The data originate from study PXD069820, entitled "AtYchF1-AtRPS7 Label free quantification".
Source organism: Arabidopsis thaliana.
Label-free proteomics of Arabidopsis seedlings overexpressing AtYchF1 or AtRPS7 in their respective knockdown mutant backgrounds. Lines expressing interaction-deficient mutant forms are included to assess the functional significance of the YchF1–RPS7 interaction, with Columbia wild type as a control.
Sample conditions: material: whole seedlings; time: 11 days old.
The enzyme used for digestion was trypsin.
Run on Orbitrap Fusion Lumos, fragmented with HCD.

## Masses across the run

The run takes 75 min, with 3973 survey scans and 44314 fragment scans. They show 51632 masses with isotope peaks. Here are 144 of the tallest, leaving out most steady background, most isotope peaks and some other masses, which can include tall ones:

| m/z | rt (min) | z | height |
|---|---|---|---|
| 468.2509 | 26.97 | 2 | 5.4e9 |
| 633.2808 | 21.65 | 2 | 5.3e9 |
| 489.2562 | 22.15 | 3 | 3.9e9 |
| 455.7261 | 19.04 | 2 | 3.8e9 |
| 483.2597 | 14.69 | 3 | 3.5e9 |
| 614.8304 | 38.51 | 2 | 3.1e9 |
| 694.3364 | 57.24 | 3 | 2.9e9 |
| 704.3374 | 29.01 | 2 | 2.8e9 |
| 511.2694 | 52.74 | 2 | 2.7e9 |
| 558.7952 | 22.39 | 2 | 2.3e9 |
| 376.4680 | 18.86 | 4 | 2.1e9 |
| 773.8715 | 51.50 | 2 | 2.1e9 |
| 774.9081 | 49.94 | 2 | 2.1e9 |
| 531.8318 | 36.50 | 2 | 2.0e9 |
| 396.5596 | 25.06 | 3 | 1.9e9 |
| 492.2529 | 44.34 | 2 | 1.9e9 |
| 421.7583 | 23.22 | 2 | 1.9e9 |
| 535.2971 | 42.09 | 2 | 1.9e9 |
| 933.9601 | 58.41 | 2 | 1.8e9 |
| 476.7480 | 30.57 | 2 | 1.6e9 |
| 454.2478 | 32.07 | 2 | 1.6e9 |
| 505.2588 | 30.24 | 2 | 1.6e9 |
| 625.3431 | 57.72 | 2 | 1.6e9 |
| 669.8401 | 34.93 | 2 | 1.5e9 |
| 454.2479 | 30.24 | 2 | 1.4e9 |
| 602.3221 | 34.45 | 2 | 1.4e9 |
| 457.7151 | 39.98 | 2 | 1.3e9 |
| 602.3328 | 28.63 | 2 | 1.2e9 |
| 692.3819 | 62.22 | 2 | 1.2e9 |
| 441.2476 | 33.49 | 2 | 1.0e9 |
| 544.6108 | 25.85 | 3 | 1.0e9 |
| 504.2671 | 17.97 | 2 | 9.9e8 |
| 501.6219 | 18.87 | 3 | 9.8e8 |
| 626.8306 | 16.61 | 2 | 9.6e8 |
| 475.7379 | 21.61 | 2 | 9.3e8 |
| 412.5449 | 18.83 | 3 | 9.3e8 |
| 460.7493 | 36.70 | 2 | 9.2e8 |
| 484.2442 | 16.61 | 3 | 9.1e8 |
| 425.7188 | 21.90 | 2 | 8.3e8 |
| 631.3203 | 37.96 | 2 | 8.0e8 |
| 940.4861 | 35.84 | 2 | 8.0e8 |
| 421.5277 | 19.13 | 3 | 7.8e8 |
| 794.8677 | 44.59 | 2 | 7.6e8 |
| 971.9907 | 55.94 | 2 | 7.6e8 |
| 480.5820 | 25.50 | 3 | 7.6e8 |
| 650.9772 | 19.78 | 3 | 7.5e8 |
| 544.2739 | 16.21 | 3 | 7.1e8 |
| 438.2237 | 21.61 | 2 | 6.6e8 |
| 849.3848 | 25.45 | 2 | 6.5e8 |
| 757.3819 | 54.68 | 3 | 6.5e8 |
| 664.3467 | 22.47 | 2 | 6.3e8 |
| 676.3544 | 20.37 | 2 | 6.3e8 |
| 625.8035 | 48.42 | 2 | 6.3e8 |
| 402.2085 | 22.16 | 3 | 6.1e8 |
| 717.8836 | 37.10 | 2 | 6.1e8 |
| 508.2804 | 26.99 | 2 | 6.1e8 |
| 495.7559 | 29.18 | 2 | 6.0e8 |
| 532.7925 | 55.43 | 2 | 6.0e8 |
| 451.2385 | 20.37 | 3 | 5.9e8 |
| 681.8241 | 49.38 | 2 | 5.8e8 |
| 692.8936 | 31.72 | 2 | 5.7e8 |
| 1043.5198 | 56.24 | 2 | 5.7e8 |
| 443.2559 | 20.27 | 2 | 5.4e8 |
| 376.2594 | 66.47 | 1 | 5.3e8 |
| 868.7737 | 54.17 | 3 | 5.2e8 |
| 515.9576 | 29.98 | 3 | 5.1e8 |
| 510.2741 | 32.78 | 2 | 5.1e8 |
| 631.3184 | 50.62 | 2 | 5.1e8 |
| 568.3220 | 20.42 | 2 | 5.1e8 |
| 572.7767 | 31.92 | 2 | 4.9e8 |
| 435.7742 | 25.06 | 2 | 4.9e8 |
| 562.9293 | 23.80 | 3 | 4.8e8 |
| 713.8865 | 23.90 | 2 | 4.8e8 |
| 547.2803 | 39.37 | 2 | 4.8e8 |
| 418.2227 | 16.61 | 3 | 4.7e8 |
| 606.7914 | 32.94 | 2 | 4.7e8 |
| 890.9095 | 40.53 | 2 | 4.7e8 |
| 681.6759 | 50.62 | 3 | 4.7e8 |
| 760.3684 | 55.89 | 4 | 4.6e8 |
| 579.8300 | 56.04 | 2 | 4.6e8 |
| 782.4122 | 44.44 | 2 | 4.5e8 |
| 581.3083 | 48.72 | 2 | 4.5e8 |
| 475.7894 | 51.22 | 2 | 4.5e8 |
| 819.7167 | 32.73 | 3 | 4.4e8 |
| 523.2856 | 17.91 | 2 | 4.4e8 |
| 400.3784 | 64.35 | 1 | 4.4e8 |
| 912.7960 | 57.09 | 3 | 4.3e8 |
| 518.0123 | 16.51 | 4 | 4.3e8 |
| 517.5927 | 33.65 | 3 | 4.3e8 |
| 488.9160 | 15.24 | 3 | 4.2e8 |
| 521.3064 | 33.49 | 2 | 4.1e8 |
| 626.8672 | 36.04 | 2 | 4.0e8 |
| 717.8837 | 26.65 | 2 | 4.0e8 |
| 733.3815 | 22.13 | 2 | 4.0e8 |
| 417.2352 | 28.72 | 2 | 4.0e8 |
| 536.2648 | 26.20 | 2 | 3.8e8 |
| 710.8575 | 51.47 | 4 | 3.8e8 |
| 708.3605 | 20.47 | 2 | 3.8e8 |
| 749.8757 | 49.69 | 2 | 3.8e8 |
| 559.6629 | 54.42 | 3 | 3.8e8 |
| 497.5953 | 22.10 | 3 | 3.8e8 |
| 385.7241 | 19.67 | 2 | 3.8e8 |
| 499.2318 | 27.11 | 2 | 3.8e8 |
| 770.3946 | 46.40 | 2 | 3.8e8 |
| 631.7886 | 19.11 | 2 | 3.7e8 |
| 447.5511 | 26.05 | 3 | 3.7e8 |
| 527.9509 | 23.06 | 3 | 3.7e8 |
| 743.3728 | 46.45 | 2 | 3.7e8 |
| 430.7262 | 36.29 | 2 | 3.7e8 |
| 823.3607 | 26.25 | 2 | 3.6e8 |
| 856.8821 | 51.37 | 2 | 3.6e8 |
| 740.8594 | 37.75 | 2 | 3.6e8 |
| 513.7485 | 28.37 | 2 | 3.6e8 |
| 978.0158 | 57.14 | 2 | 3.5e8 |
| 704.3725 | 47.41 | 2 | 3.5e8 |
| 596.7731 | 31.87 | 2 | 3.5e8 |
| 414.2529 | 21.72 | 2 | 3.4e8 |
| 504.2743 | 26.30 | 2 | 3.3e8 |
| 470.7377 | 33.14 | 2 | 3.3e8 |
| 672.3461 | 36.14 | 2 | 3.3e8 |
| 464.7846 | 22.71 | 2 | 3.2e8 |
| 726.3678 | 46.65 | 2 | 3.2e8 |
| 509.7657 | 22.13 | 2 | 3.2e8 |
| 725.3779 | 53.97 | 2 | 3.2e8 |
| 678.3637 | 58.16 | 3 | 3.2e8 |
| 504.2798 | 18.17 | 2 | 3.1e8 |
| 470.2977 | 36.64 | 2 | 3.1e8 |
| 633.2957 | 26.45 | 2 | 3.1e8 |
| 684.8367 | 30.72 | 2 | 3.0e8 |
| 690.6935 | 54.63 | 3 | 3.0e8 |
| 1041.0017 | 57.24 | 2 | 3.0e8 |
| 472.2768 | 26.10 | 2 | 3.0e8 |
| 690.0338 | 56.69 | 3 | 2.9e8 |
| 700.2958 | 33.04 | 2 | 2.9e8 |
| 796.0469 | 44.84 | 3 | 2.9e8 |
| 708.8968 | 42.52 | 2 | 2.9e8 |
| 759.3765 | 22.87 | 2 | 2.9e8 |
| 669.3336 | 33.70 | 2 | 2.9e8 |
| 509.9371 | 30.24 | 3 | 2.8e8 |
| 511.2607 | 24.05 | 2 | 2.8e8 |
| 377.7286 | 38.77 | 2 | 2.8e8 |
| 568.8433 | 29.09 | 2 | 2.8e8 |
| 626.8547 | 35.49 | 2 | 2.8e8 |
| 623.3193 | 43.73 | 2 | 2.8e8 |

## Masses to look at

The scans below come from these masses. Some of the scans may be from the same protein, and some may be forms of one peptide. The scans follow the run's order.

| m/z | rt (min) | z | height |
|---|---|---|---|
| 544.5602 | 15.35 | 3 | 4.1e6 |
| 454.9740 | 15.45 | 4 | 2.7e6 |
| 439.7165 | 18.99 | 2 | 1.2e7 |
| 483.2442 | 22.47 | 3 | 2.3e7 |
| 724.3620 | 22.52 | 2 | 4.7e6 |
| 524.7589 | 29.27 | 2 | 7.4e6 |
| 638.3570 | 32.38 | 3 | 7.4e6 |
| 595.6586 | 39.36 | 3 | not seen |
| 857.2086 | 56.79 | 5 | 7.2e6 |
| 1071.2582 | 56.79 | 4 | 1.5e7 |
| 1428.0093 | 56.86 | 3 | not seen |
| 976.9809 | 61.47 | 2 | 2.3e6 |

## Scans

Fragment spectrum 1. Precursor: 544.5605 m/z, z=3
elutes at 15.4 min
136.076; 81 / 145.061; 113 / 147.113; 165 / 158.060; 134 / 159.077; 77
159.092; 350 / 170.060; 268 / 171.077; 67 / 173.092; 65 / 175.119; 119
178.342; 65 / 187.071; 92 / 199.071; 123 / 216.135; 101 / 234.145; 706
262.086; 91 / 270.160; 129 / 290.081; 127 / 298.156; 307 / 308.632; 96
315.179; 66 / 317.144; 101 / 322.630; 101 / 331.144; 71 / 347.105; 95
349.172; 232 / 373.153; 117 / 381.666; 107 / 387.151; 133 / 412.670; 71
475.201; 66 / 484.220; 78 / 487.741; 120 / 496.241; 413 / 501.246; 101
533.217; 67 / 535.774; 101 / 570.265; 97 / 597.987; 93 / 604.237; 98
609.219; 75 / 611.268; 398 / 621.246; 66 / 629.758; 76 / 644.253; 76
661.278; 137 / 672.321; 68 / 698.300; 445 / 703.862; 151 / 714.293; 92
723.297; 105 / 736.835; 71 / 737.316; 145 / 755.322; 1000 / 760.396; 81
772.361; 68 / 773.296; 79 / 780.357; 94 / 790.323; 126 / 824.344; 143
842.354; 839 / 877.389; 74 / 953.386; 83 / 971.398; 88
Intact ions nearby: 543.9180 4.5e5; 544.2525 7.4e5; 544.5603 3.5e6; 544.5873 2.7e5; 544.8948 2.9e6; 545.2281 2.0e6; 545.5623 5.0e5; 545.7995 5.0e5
Best candidate: WKGEC[Carbamidomethyl]ESGSDFDSK
Confidence: almost certain
Source protein: Subtilisin-like protease SBT1.8 (SBT1.8, Q9ZUF6)
Assignments: 145.061 is internal-SG; 147.113 is y1; 159.077 is internal-GE-CO; 159.092 is immonium W; 187.071 is internal-GE; 216.135 is y2-H2O; 234.145 is y2; 262.086 is internal-EC[Carbamidomethyl]-CO; 290.081 is internal-EC[Carbamidomethyl]; 298.156 is b2-NH3; 315.179 is b2; 322.630 is b5-NH3++; 331.144 is b5++; 347.105 is internal-GEC[Carbamidomethyl]; 349.172 is y3; 387.151 is b6-NH3++; 475.201 is internal-KGEC[Carbamidomethyl]; 484.220 is b4-NH3; 496.241 is y4; 501.246 is b4; 611.268 is y5; 644.253 is b5-NH3; 661.278 is b5; 698.300 is y6; 714.293 is y13-H2O++; 723.297 is y13++; 737.316 is y7-H2O; 755.322 is y7; 773.296 is b6-NH3; 790.323 is b6; 824.344 is y8-H2O; 842.354 is y8; 953.386 is y9-H2O; 971.398 is y9

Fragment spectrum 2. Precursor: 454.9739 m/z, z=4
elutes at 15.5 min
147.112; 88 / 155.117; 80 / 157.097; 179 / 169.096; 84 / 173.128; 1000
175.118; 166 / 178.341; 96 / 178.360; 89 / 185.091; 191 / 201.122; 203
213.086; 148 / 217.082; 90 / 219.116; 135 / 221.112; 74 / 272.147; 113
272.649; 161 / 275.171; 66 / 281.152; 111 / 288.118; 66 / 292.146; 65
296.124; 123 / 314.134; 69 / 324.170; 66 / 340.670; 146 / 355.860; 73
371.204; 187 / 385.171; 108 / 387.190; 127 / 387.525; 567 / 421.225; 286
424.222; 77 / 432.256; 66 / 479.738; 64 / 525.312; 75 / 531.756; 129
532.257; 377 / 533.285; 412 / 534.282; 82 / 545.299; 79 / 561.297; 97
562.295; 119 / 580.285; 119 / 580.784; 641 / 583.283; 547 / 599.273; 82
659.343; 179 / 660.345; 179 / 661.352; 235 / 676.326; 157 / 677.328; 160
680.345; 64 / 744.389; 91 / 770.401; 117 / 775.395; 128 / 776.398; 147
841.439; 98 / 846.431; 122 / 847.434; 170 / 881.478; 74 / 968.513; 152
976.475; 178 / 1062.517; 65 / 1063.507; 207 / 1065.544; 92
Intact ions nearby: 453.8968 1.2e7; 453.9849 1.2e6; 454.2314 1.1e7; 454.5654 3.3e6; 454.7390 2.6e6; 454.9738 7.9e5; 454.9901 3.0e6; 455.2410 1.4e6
Best candidate: IDYAVDGQNPPHTHPR
Confidence: highly likely
Source protein: Germin-like protein subfamily 1 member 10 (At5g38930, Q9FMA9)
Assignments: 175.118 is y1; 201.122 is a2; 281.152 is y7+++; 324.170 is y5++; 421.225 is y7++; 562.295 is b5; 744.389 is y6; 841.439 is y7; 1065.544 is y9-H2O
Probable second peptide in the scan: KNQPDPAPSENLHIQK [z=4] - 147.112 is y1; 275.171 is y2; 371.204 is b3; 525.312 is y4; 583.283 is b5; 881.478 is y7; 968.513 is y8

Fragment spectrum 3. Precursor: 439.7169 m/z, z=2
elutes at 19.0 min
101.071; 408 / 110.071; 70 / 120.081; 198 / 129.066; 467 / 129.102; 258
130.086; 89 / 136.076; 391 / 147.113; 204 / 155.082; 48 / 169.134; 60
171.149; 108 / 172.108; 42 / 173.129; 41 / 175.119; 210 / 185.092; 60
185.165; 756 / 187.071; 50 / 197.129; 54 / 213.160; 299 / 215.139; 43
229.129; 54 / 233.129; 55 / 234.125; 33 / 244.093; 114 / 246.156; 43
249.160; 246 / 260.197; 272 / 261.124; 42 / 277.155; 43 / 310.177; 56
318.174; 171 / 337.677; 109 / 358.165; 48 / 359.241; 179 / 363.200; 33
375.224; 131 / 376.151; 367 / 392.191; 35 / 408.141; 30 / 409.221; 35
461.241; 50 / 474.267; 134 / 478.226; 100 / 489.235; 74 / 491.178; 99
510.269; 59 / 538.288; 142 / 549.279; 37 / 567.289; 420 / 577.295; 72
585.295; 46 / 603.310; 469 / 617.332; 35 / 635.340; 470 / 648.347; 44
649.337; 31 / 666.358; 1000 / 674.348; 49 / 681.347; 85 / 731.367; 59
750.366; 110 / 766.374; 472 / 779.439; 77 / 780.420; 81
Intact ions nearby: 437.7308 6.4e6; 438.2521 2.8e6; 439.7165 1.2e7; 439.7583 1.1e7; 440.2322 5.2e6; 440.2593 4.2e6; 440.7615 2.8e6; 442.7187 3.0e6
Best candidate: GADPYDLK
Confidence: almost certain
Source protein: Tubulin-folding cofactor A (TFCA, O04350)
Assignments: 101.071 is a2; 129.066 is b2; 129.102 is y1-H2O; 130.086 is y1-NH3; 136.076 is immonium Y; 147.113 is y1; 244.093 is b3; 260.197 is y2; 318.174 is y5++; 375.224 is y3; 376.151 is internal-DPY; 489.235 is internal-PYDL; 491.178 is internal-DPYD; 538.288 is y4; 617.332 is y5-H2O; 635.340 is y5; 750.366 is y6

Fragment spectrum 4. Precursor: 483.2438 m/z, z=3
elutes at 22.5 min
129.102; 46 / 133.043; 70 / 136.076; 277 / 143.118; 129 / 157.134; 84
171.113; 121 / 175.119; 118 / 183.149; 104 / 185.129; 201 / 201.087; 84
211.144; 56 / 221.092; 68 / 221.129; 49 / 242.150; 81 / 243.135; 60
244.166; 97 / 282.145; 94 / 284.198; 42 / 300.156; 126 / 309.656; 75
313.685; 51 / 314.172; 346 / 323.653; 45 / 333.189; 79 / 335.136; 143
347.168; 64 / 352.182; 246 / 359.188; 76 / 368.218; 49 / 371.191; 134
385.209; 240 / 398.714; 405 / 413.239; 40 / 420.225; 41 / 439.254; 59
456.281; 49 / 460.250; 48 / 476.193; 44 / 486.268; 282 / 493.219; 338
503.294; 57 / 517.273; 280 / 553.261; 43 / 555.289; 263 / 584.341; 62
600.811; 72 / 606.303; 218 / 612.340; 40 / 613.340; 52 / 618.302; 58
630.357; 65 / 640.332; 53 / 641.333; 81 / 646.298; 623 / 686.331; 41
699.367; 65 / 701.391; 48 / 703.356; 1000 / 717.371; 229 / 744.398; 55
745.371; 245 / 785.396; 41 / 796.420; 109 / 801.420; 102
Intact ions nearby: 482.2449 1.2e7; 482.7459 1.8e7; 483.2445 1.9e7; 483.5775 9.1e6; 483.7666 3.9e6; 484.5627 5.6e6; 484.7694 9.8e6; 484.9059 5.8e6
Best candidate: TRIDC[Carbamidomethyl]VPLC[Carbamidomethyl]GTR
Confidence: almost certain
Source protein: Gibberellin-regulated protein 14 (GASA14, Q9LFR3)
Assignments: 133.043 is immonium C(cam); 175.119 is y1; 323.653 is b5++; 333.189 is y3; 352.182 is y6++; 476.193 is y4-NH3; 486.268 is b4; 493.219 is y4; 606.303 is y5; 618.302 is a5; 646.298 is b5; 686.331 is y6-NH3; 703.356 is y6; 717.371 is a6; 745.371 is b6; 785.396 is y7-NH3

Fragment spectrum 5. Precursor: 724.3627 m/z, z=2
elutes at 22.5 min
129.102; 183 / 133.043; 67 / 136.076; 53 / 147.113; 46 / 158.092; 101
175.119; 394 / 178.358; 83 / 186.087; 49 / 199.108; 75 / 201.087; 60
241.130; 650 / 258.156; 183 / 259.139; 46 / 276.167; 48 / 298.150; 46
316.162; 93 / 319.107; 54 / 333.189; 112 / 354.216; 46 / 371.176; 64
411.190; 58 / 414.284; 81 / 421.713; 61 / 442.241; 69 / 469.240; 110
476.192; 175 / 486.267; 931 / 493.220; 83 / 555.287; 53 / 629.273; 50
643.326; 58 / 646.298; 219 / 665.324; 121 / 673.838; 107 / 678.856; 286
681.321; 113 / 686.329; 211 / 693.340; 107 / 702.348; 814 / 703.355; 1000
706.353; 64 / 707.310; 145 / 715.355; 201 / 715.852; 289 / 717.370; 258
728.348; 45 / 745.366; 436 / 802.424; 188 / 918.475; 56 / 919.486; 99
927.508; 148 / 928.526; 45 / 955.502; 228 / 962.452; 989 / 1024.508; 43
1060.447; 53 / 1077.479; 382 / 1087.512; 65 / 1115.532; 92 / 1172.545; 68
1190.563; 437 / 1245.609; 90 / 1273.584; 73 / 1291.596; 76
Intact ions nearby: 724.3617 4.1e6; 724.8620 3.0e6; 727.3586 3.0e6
The same neutral mass as scan 4, in a different charge state and at about the same time. Recurring here: scan 4's b4, b5, b6, y1, y3, y4 and y6.
Best candidate: TRIDC[Carbamidomethyl]VPLC[Carbamidomethyl]GTR
Confidence: almost certain
Source protein: Gibberellin-regulated protein 14 (GASA14, Q9LFR3)
Assignments: 133.043 is immonium C(cam); 158.092 is y1-NH3; 175.119 is y1; 241.130 is b2-NH3; 258.156 is b2; 259.139 is y2-NH3; 276.167 is y2; 316.162 is y3-NH3; 319.107 is internal-C[Carbamidomethyl]GT; 333.189 is y3; 354.216 is b3-NH3; 371.176 is internal-PLC[Carbamidomethyl]; 421.713 is b7++; 469.240 is b4-NH3; 476.192 is y4-NH3; 486.267 is b4; 493.220 is y4; 629.273 is b5-NH3; 646.298 is b5; 665.324 is y11-NH3++; 673.838 is y11++; 686.329 is y6-NH3; 703.355 is y6; 715.355 is parent-H2O++; 715.852 is parent-NH3++; 717.370 is a6; 745.366 is b6; 802.424 is y7; 927.508 is a8; 955.502 is b8; 962.452 is y8; 1060.447 is y9-NH3; 1077.479 is y9; 1115.532 is b9; 1172.545 is b10; 1190.563 is y10

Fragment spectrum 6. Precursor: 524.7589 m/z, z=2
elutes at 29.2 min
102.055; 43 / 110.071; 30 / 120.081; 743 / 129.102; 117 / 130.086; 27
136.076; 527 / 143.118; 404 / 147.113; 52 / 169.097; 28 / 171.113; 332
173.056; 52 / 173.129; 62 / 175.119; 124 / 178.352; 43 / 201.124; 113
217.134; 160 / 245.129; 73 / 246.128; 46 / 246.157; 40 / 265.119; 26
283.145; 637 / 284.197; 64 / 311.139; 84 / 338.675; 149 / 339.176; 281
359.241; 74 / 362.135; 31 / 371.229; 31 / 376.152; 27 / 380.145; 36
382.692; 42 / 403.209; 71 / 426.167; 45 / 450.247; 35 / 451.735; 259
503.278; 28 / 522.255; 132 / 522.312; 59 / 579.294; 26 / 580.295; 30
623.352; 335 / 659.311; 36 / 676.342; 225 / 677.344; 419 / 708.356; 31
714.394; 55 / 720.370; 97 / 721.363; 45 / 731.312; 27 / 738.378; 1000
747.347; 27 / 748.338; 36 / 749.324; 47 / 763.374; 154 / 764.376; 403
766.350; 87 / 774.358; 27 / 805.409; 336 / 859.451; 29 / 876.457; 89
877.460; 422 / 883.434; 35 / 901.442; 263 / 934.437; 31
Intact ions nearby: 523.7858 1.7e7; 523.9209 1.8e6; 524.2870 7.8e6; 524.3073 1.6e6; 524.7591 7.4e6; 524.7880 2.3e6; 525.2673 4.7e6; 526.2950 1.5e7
Best candidate: FYDTYIAR
Confidence: almost certain
Source protein: Protein FLUORESCENT IN BLUE LIGHT, chloroplastic (FLU, Q940U6)
Assignments: 120.081 is immonium F; 136.076 is immonium Y; 175.119 is y1; 246.157 is y2; 265.119 is internal-TY; 283.145 is a2; 311.139 is b2; 359.241 is y3; 362.135 is internal-YDT-H2O; 380.145 is internal-YDT; 426.167 is b3; 623.352 is y5; 720.370 is y6-H2O; 738.378 is y6; 883.434 is y7-H2O; 901.442 is y7
Probable second peptide in the scan: AVLSPEQFR [z=2] - 171.113 is b2; 284.197 is b3; 371.229 is b4; 450.247 is y3; 676.342 is y5; 763.374 is y6; 876.457 is y7

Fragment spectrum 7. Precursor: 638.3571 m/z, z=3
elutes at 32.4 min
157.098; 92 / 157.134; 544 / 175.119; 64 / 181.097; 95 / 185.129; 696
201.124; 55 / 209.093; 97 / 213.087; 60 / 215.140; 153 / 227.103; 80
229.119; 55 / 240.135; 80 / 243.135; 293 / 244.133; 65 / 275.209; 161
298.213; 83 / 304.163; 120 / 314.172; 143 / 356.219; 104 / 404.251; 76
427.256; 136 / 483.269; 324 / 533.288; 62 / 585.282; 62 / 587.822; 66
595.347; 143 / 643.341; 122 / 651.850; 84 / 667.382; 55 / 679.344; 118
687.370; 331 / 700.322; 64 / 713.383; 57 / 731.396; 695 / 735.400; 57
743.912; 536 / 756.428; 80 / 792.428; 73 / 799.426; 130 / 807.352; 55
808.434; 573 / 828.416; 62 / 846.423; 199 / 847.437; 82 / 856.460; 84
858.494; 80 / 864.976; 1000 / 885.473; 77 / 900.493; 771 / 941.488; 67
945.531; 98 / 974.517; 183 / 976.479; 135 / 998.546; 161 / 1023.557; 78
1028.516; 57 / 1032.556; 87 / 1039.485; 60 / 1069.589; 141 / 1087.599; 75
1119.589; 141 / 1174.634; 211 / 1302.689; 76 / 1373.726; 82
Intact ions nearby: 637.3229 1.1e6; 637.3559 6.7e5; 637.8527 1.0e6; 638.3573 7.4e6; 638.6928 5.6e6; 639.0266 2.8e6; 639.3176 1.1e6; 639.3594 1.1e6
Best candidate: IALELAQSLKDPTEEKK
Confidence: almost certain
Source protein: Protein FLUORESCENT IN BLUE LIGHT, chloroplastic (FLU, Q940U6)
Assignments: 157.134 is a2; 185.129 is b2; 201.124 is internal-SL; 213.087 is internal-DP; 215.140 is internal-LE-CO; 243.135 is internal-LE; 275.209 is y2; 298.213 is b3; 314.172 is internal-ALE; 356.219 is internal-LEL; 404.251 is y3; 427.256 is b4; 587.822 is y10++; 643.341 is y11-NH3++; 651.850 is y11++; 687.370 is y12++; 713.383 is y6-H2O; 731.396 is y6; 735.400 is y13-NH3++; 743.912 is y13++; 799.426 is y14-H2O++; 808.434 is y14++; 828.416 is y7-H2O; 846.423 is y7; 856.460 is y15-NH3++; 864.976 is y15++; 900.493 is y16++; 974.517 is y8; 1069.589 is y9-H2O; 1087.599 is y9; 1174.634 is y10; 1302.689 is y11; 1373.726 is y12

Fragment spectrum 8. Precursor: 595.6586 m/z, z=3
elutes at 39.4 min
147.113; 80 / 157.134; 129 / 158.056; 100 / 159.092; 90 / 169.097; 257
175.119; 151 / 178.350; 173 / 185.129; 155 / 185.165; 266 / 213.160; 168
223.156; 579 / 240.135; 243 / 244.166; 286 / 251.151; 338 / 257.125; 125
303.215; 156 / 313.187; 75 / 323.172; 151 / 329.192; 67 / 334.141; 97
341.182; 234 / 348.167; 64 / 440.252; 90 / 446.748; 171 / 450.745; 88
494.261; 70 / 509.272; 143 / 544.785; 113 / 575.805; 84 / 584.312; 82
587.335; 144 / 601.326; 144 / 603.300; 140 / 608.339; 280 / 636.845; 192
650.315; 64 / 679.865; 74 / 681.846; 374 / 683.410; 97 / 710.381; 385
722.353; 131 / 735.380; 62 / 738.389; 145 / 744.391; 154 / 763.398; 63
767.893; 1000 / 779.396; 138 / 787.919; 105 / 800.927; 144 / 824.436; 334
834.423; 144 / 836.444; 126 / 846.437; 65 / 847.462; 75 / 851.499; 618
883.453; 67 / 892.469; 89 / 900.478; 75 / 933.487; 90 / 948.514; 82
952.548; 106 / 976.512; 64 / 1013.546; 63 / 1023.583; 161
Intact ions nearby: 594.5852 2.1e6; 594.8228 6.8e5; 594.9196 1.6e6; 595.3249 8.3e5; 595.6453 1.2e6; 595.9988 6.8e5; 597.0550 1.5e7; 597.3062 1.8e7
Compared with scan 7, the neutral mass is about 128.10 Da lighter. Shared peaks include scan 7's b2. Shifted by that mass, divided by the ion's charge: that scan's y2 to 147.113 (y1 here), y6 to 603.300 (y5 here), y13++ to 679.865 (y12++ here), y14++ to 744.391 (y13++ here), y15++ to 800.927 (y14++ here).
Best candidate: IALELAQSLKDPTEEK
Confidence: highly likely
Source protein: Protein FLUORESCENT IN BLUE LIGHT, chloroplastic (FLU, Q940U6)
Assignments: 147.113 is y1; 157.134 is a2; 185.129 is b2; 603.300 is y5; 679.865 is y12++; 735.380 is y13-H2O++; 744.391 is y13++; 800.927 is y14++; 836.444 is y15++

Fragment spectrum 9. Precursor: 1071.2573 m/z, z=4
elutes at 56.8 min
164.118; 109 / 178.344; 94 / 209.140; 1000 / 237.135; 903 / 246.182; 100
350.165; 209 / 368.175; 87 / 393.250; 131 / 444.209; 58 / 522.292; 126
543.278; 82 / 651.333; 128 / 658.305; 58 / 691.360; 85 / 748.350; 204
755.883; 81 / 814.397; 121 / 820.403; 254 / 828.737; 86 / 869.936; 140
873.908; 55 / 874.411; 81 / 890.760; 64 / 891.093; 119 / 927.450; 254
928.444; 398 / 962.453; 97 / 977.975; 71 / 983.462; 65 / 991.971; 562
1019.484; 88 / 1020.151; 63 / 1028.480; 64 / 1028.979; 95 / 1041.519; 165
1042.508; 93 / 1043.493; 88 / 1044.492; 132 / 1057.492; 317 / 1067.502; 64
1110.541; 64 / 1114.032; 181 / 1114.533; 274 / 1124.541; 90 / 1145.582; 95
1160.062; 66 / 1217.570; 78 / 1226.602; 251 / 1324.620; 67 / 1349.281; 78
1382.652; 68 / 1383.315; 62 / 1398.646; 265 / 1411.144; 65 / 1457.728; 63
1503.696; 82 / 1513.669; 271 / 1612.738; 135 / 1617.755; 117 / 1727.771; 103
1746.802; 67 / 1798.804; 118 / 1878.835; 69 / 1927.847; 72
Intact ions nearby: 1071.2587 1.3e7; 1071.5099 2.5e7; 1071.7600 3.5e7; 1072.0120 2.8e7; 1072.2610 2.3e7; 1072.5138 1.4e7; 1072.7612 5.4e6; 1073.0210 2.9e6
Best candidate: HVMTNLGEKLTDEEVEEMIREADVDGDGQINYEEFVK
Confidence: highly likely
Source protein: Calmodulin-1 (CAM1, P0DH95)
Assignments: 209.140 is a2; 237.135 is b2; 246.182 is y2; 350.165 is b3-H2O; 368.175 is b3; 393.250 is y3; 522.292 is y4; 651.333 is y5; 748.350 is y13-H2O++; 814.397 is y6; 828.737 is b21+++; 890.760 is b23+++; 891.093 is b23+++ iso1; 928.444 is y7; 977.975 is b17++; 1019.484 is b27+++; 1041.519 is y8; 1043.493 is b18++; 1226.602 is y10; 1324.620 is y11-NH3; 1349.281 is y35+++; 1398.646 is y12; 1513.669 is y13; 1612.738 is y14; 1727.771 is y15; 1798.804 is y16; 1927.847 is y17

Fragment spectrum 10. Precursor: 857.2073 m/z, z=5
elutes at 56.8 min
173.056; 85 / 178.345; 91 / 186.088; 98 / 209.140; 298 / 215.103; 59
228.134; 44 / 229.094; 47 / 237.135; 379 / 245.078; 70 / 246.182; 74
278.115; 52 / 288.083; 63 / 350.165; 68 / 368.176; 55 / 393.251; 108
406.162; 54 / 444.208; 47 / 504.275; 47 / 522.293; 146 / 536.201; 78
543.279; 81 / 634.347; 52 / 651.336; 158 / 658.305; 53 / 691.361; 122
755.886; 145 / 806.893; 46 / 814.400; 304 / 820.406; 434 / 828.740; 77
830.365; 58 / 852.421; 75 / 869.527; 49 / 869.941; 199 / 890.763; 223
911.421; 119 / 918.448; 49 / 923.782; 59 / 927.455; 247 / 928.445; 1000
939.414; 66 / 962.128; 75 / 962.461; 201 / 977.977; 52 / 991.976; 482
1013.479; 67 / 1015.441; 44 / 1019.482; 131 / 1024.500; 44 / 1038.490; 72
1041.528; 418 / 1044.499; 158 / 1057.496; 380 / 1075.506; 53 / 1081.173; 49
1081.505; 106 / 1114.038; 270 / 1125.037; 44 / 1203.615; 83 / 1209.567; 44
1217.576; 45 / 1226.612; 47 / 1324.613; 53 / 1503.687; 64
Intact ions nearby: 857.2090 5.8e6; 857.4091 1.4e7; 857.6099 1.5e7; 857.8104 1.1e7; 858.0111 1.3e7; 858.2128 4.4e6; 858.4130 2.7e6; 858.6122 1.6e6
Same neutral mass as scan 9, in a different charge state and at about the same time. The peaks in common include that scan's y2, y3, y4, y5, y6, y7, y8 and y10.
Best candidate: HVMTNLGEKLTDEEVEEMIREADVDGDGQINYEEFVK
Confidence: highly likely
Source protein: Calmodulin-1 (CAM1, P0DH95)
Assignments: 173.056 is internal-DG; 186.088 is internal-GQ; 209.140 is a2; 215.103 is internal-DV; 228.134 is internal-NL; 237.135 is b2; 245.078 is internal-DE; 246.182 is y2; 278.115 is internal-NY; 288.083 is internal-DGD; 350.165 is b3-H2O; 368.176 is b3; 393.251 is y3; 406.162 is internal-EEF; 504.275 is y4-H2O; 522.293 is y4; 536.201 is internal-NYEE; 651.336 is y5; 806.893 is y14++; 814.400 is y6; 828.740 is b21+++; 852.421 is b22+++; 890.763 is b23+++; 911.421 is y7-NH3; 923.782 is b24+++; 928.445 is y7; 962.128 is b25+++; 962.461 is b25+++ iso1; 977.977 is b17++; 1019.482 is b27+++; 1024.500 is y8-NH3; 1038.490 is b28+++; 1041.528 is y8; 1081.173 is b29+++; 1081.505 is b29+++ iso1; 1209.567 is y10-NH3; 1226.612 is y10; 1324.613 is y11-NH3

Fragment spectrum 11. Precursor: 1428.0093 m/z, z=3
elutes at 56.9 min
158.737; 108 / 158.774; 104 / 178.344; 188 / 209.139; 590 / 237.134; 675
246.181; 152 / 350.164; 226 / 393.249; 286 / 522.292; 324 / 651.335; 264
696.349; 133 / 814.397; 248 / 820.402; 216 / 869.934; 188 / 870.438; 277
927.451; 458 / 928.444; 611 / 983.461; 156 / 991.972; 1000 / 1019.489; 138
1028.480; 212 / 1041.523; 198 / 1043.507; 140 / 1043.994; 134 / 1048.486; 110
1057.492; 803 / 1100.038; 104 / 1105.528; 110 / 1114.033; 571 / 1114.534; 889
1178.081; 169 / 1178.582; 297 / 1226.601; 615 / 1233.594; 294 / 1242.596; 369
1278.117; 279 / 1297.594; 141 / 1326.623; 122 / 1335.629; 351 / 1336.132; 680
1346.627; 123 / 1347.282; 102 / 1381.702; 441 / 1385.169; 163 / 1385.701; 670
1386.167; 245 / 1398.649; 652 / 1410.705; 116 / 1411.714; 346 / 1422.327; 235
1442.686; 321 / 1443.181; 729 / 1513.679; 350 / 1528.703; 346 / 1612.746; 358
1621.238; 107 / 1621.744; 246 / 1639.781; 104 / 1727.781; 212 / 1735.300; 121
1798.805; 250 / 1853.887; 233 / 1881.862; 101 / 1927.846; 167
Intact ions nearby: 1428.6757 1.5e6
Same neutral mass as scan 10, in a different charge state and at about the same time. Recurring here: scan 10's y2, y3, y4, y5, y6, y7, y8 and y10.
Best candidate: HVMTNLGEKLTDEEVEEMIREADVDGDGQINYEEFVK
Confidence: highly likely
Source protein: Calmodulin-1 (CAM1, P0DH95)
Assignments: 209.139 is a2; 237.134 is b2; 246.181 is y2; 350.164 is b3-H2O; 393.249 is y3; 522.292 is y4; 651.335 is y5; 696.349 is b6; 814.397 is y6; 928.444 is y7; 1041.523 is y8; 1100.038 is b19++; 1178.081 is b20++; 1178.582 is b20++ iso1; 1226.601 is y10; 1233.594 is b21-H2O++; 1242.596 is b21++; 1278.117 is b22++; 1326.623 is b23-H2O++; 1335.629 is b23++; 1336.132 is b23++ iso1; 1385.169 is b24++; 1398.649 is y12; 1422.327 is parent-NH3+++; 1442.686 is b25++; 1443.181 is b25++ iso1; 1513.679 is y13; 1528.703 is b27++; 1612.746 is y14; 1621.238 is b29++; 1621.744 is b29++ iso1; 1727.781 is y15; 1798.805 is y16; 1927.846 is y17

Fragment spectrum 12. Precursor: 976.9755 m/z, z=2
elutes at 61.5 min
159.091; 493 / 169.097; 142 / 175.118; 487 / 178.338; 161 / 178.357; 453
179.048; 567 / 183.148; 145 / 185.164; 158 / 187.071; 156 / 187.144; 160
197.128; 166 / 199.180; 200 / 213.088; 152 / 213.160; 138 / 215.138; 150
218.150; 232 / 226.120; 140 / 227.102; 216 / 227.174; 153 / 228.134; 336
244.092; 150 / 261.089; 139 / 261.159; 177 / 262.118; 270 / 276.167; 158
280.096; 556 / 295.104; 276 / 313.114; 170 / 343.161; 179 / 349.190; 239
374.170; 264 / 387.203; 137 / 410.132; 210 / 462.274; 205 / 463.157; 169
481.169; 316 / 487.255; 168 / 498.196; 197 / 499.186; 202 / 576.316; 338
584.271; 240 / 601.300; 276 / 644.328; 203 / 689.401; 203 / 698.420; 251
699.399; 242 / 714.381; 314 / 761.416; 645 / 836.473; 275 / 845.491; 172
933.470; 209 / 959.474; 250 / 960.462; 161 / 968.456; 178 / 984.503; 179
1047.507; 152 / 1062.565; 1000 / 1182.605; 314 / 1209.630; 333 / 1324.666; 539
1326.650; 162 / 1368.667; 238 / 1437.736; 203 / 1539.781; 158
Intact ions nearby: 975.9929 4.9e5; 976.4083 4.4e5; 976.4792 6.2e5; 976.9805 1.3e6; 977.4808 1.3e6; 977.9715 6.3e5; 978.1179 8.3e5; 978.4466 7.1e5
Best candidate: ADGNGTIDFPEFLNLMAK
Confidence: almost certain
Source protein: Calmodulin-1 (CAM1, P0DH95)
Assignments: 187.071 is b2; 218.150 is y2; 244.092 is b3; 349.190 is y3; 374.170 is internal-FPE; 462.274 is y4; 487.255 is internal-PEFL; 498.196 is b6-H2O; 576.316 is y5; 601.300 is internal-PEFLN; 689.401 is y6; 714.381 is internal-PEFLNL; 836.473 is y7; 968.456 is parent-NH3++; 1062.565 is y9; 1209.630 is y10; 1324.666 is y11; 1437.736 is y12

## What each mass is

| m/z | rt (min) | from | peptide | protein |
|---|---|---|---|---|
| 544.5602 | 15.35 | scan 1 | WKGEC[Carbamidomethyl]ESGSDFDSK | SBT1.8 |
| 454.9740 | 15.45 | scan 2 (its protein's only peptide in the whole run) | IDYAVDGQNPPHTHPR | At5g38930 (rests on one peptide) |
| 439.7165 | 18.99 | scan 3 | GADPYDLK | TFCA |
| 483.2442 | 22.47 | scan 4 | TRIDC[Carbamidomethyl]VPLC[Carbamidomethyl]GTR | GASA14 |
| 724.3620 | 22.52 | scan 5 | TRIDC[Carbamidomethyl]VPLC[Carbamidomethyl]GTR | GASA14 |
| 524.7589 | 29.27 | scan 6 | FYDTYIAR | FLU |
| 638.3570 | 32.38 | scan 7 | IALELAQSLKDPTEEKK | FLU |
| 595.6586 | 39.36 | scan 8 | IALELAQSLKDPTEEK | FLU |
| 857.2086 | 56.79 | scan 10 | HVMTNLGEKLTDEEVEEMIREADVDGDGQINYEEFVK | CAM1 |
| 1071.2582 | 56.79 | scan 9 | HVMTNLGEKLTDEEVEEMIREADVDGDGQINYEEFVK | CAM1 |
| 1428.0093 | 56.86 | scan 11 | HVMTNLGEKLTDEEVEEMIREADVDGDGQINYEEFVK | CAM1 |
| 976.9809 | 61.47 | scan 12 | ADGNGTIDFPEFLNLMAK | CAM1 |

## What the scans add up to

- Scans 6, 7 and 8: 3 peptides of Protein FLUORESCENT IN BLUE LIGHT, chloroplastic (FLU, Q940U6). These scans cover residues 228-244 and 305-312 of its 316 residues.
- Scans 9, 10, 11 and 12: 2 peptides of Calmodulin-1 (CAM1, P0DH95). These scans cover residues 58-75 and 108-144 of its 149 residues.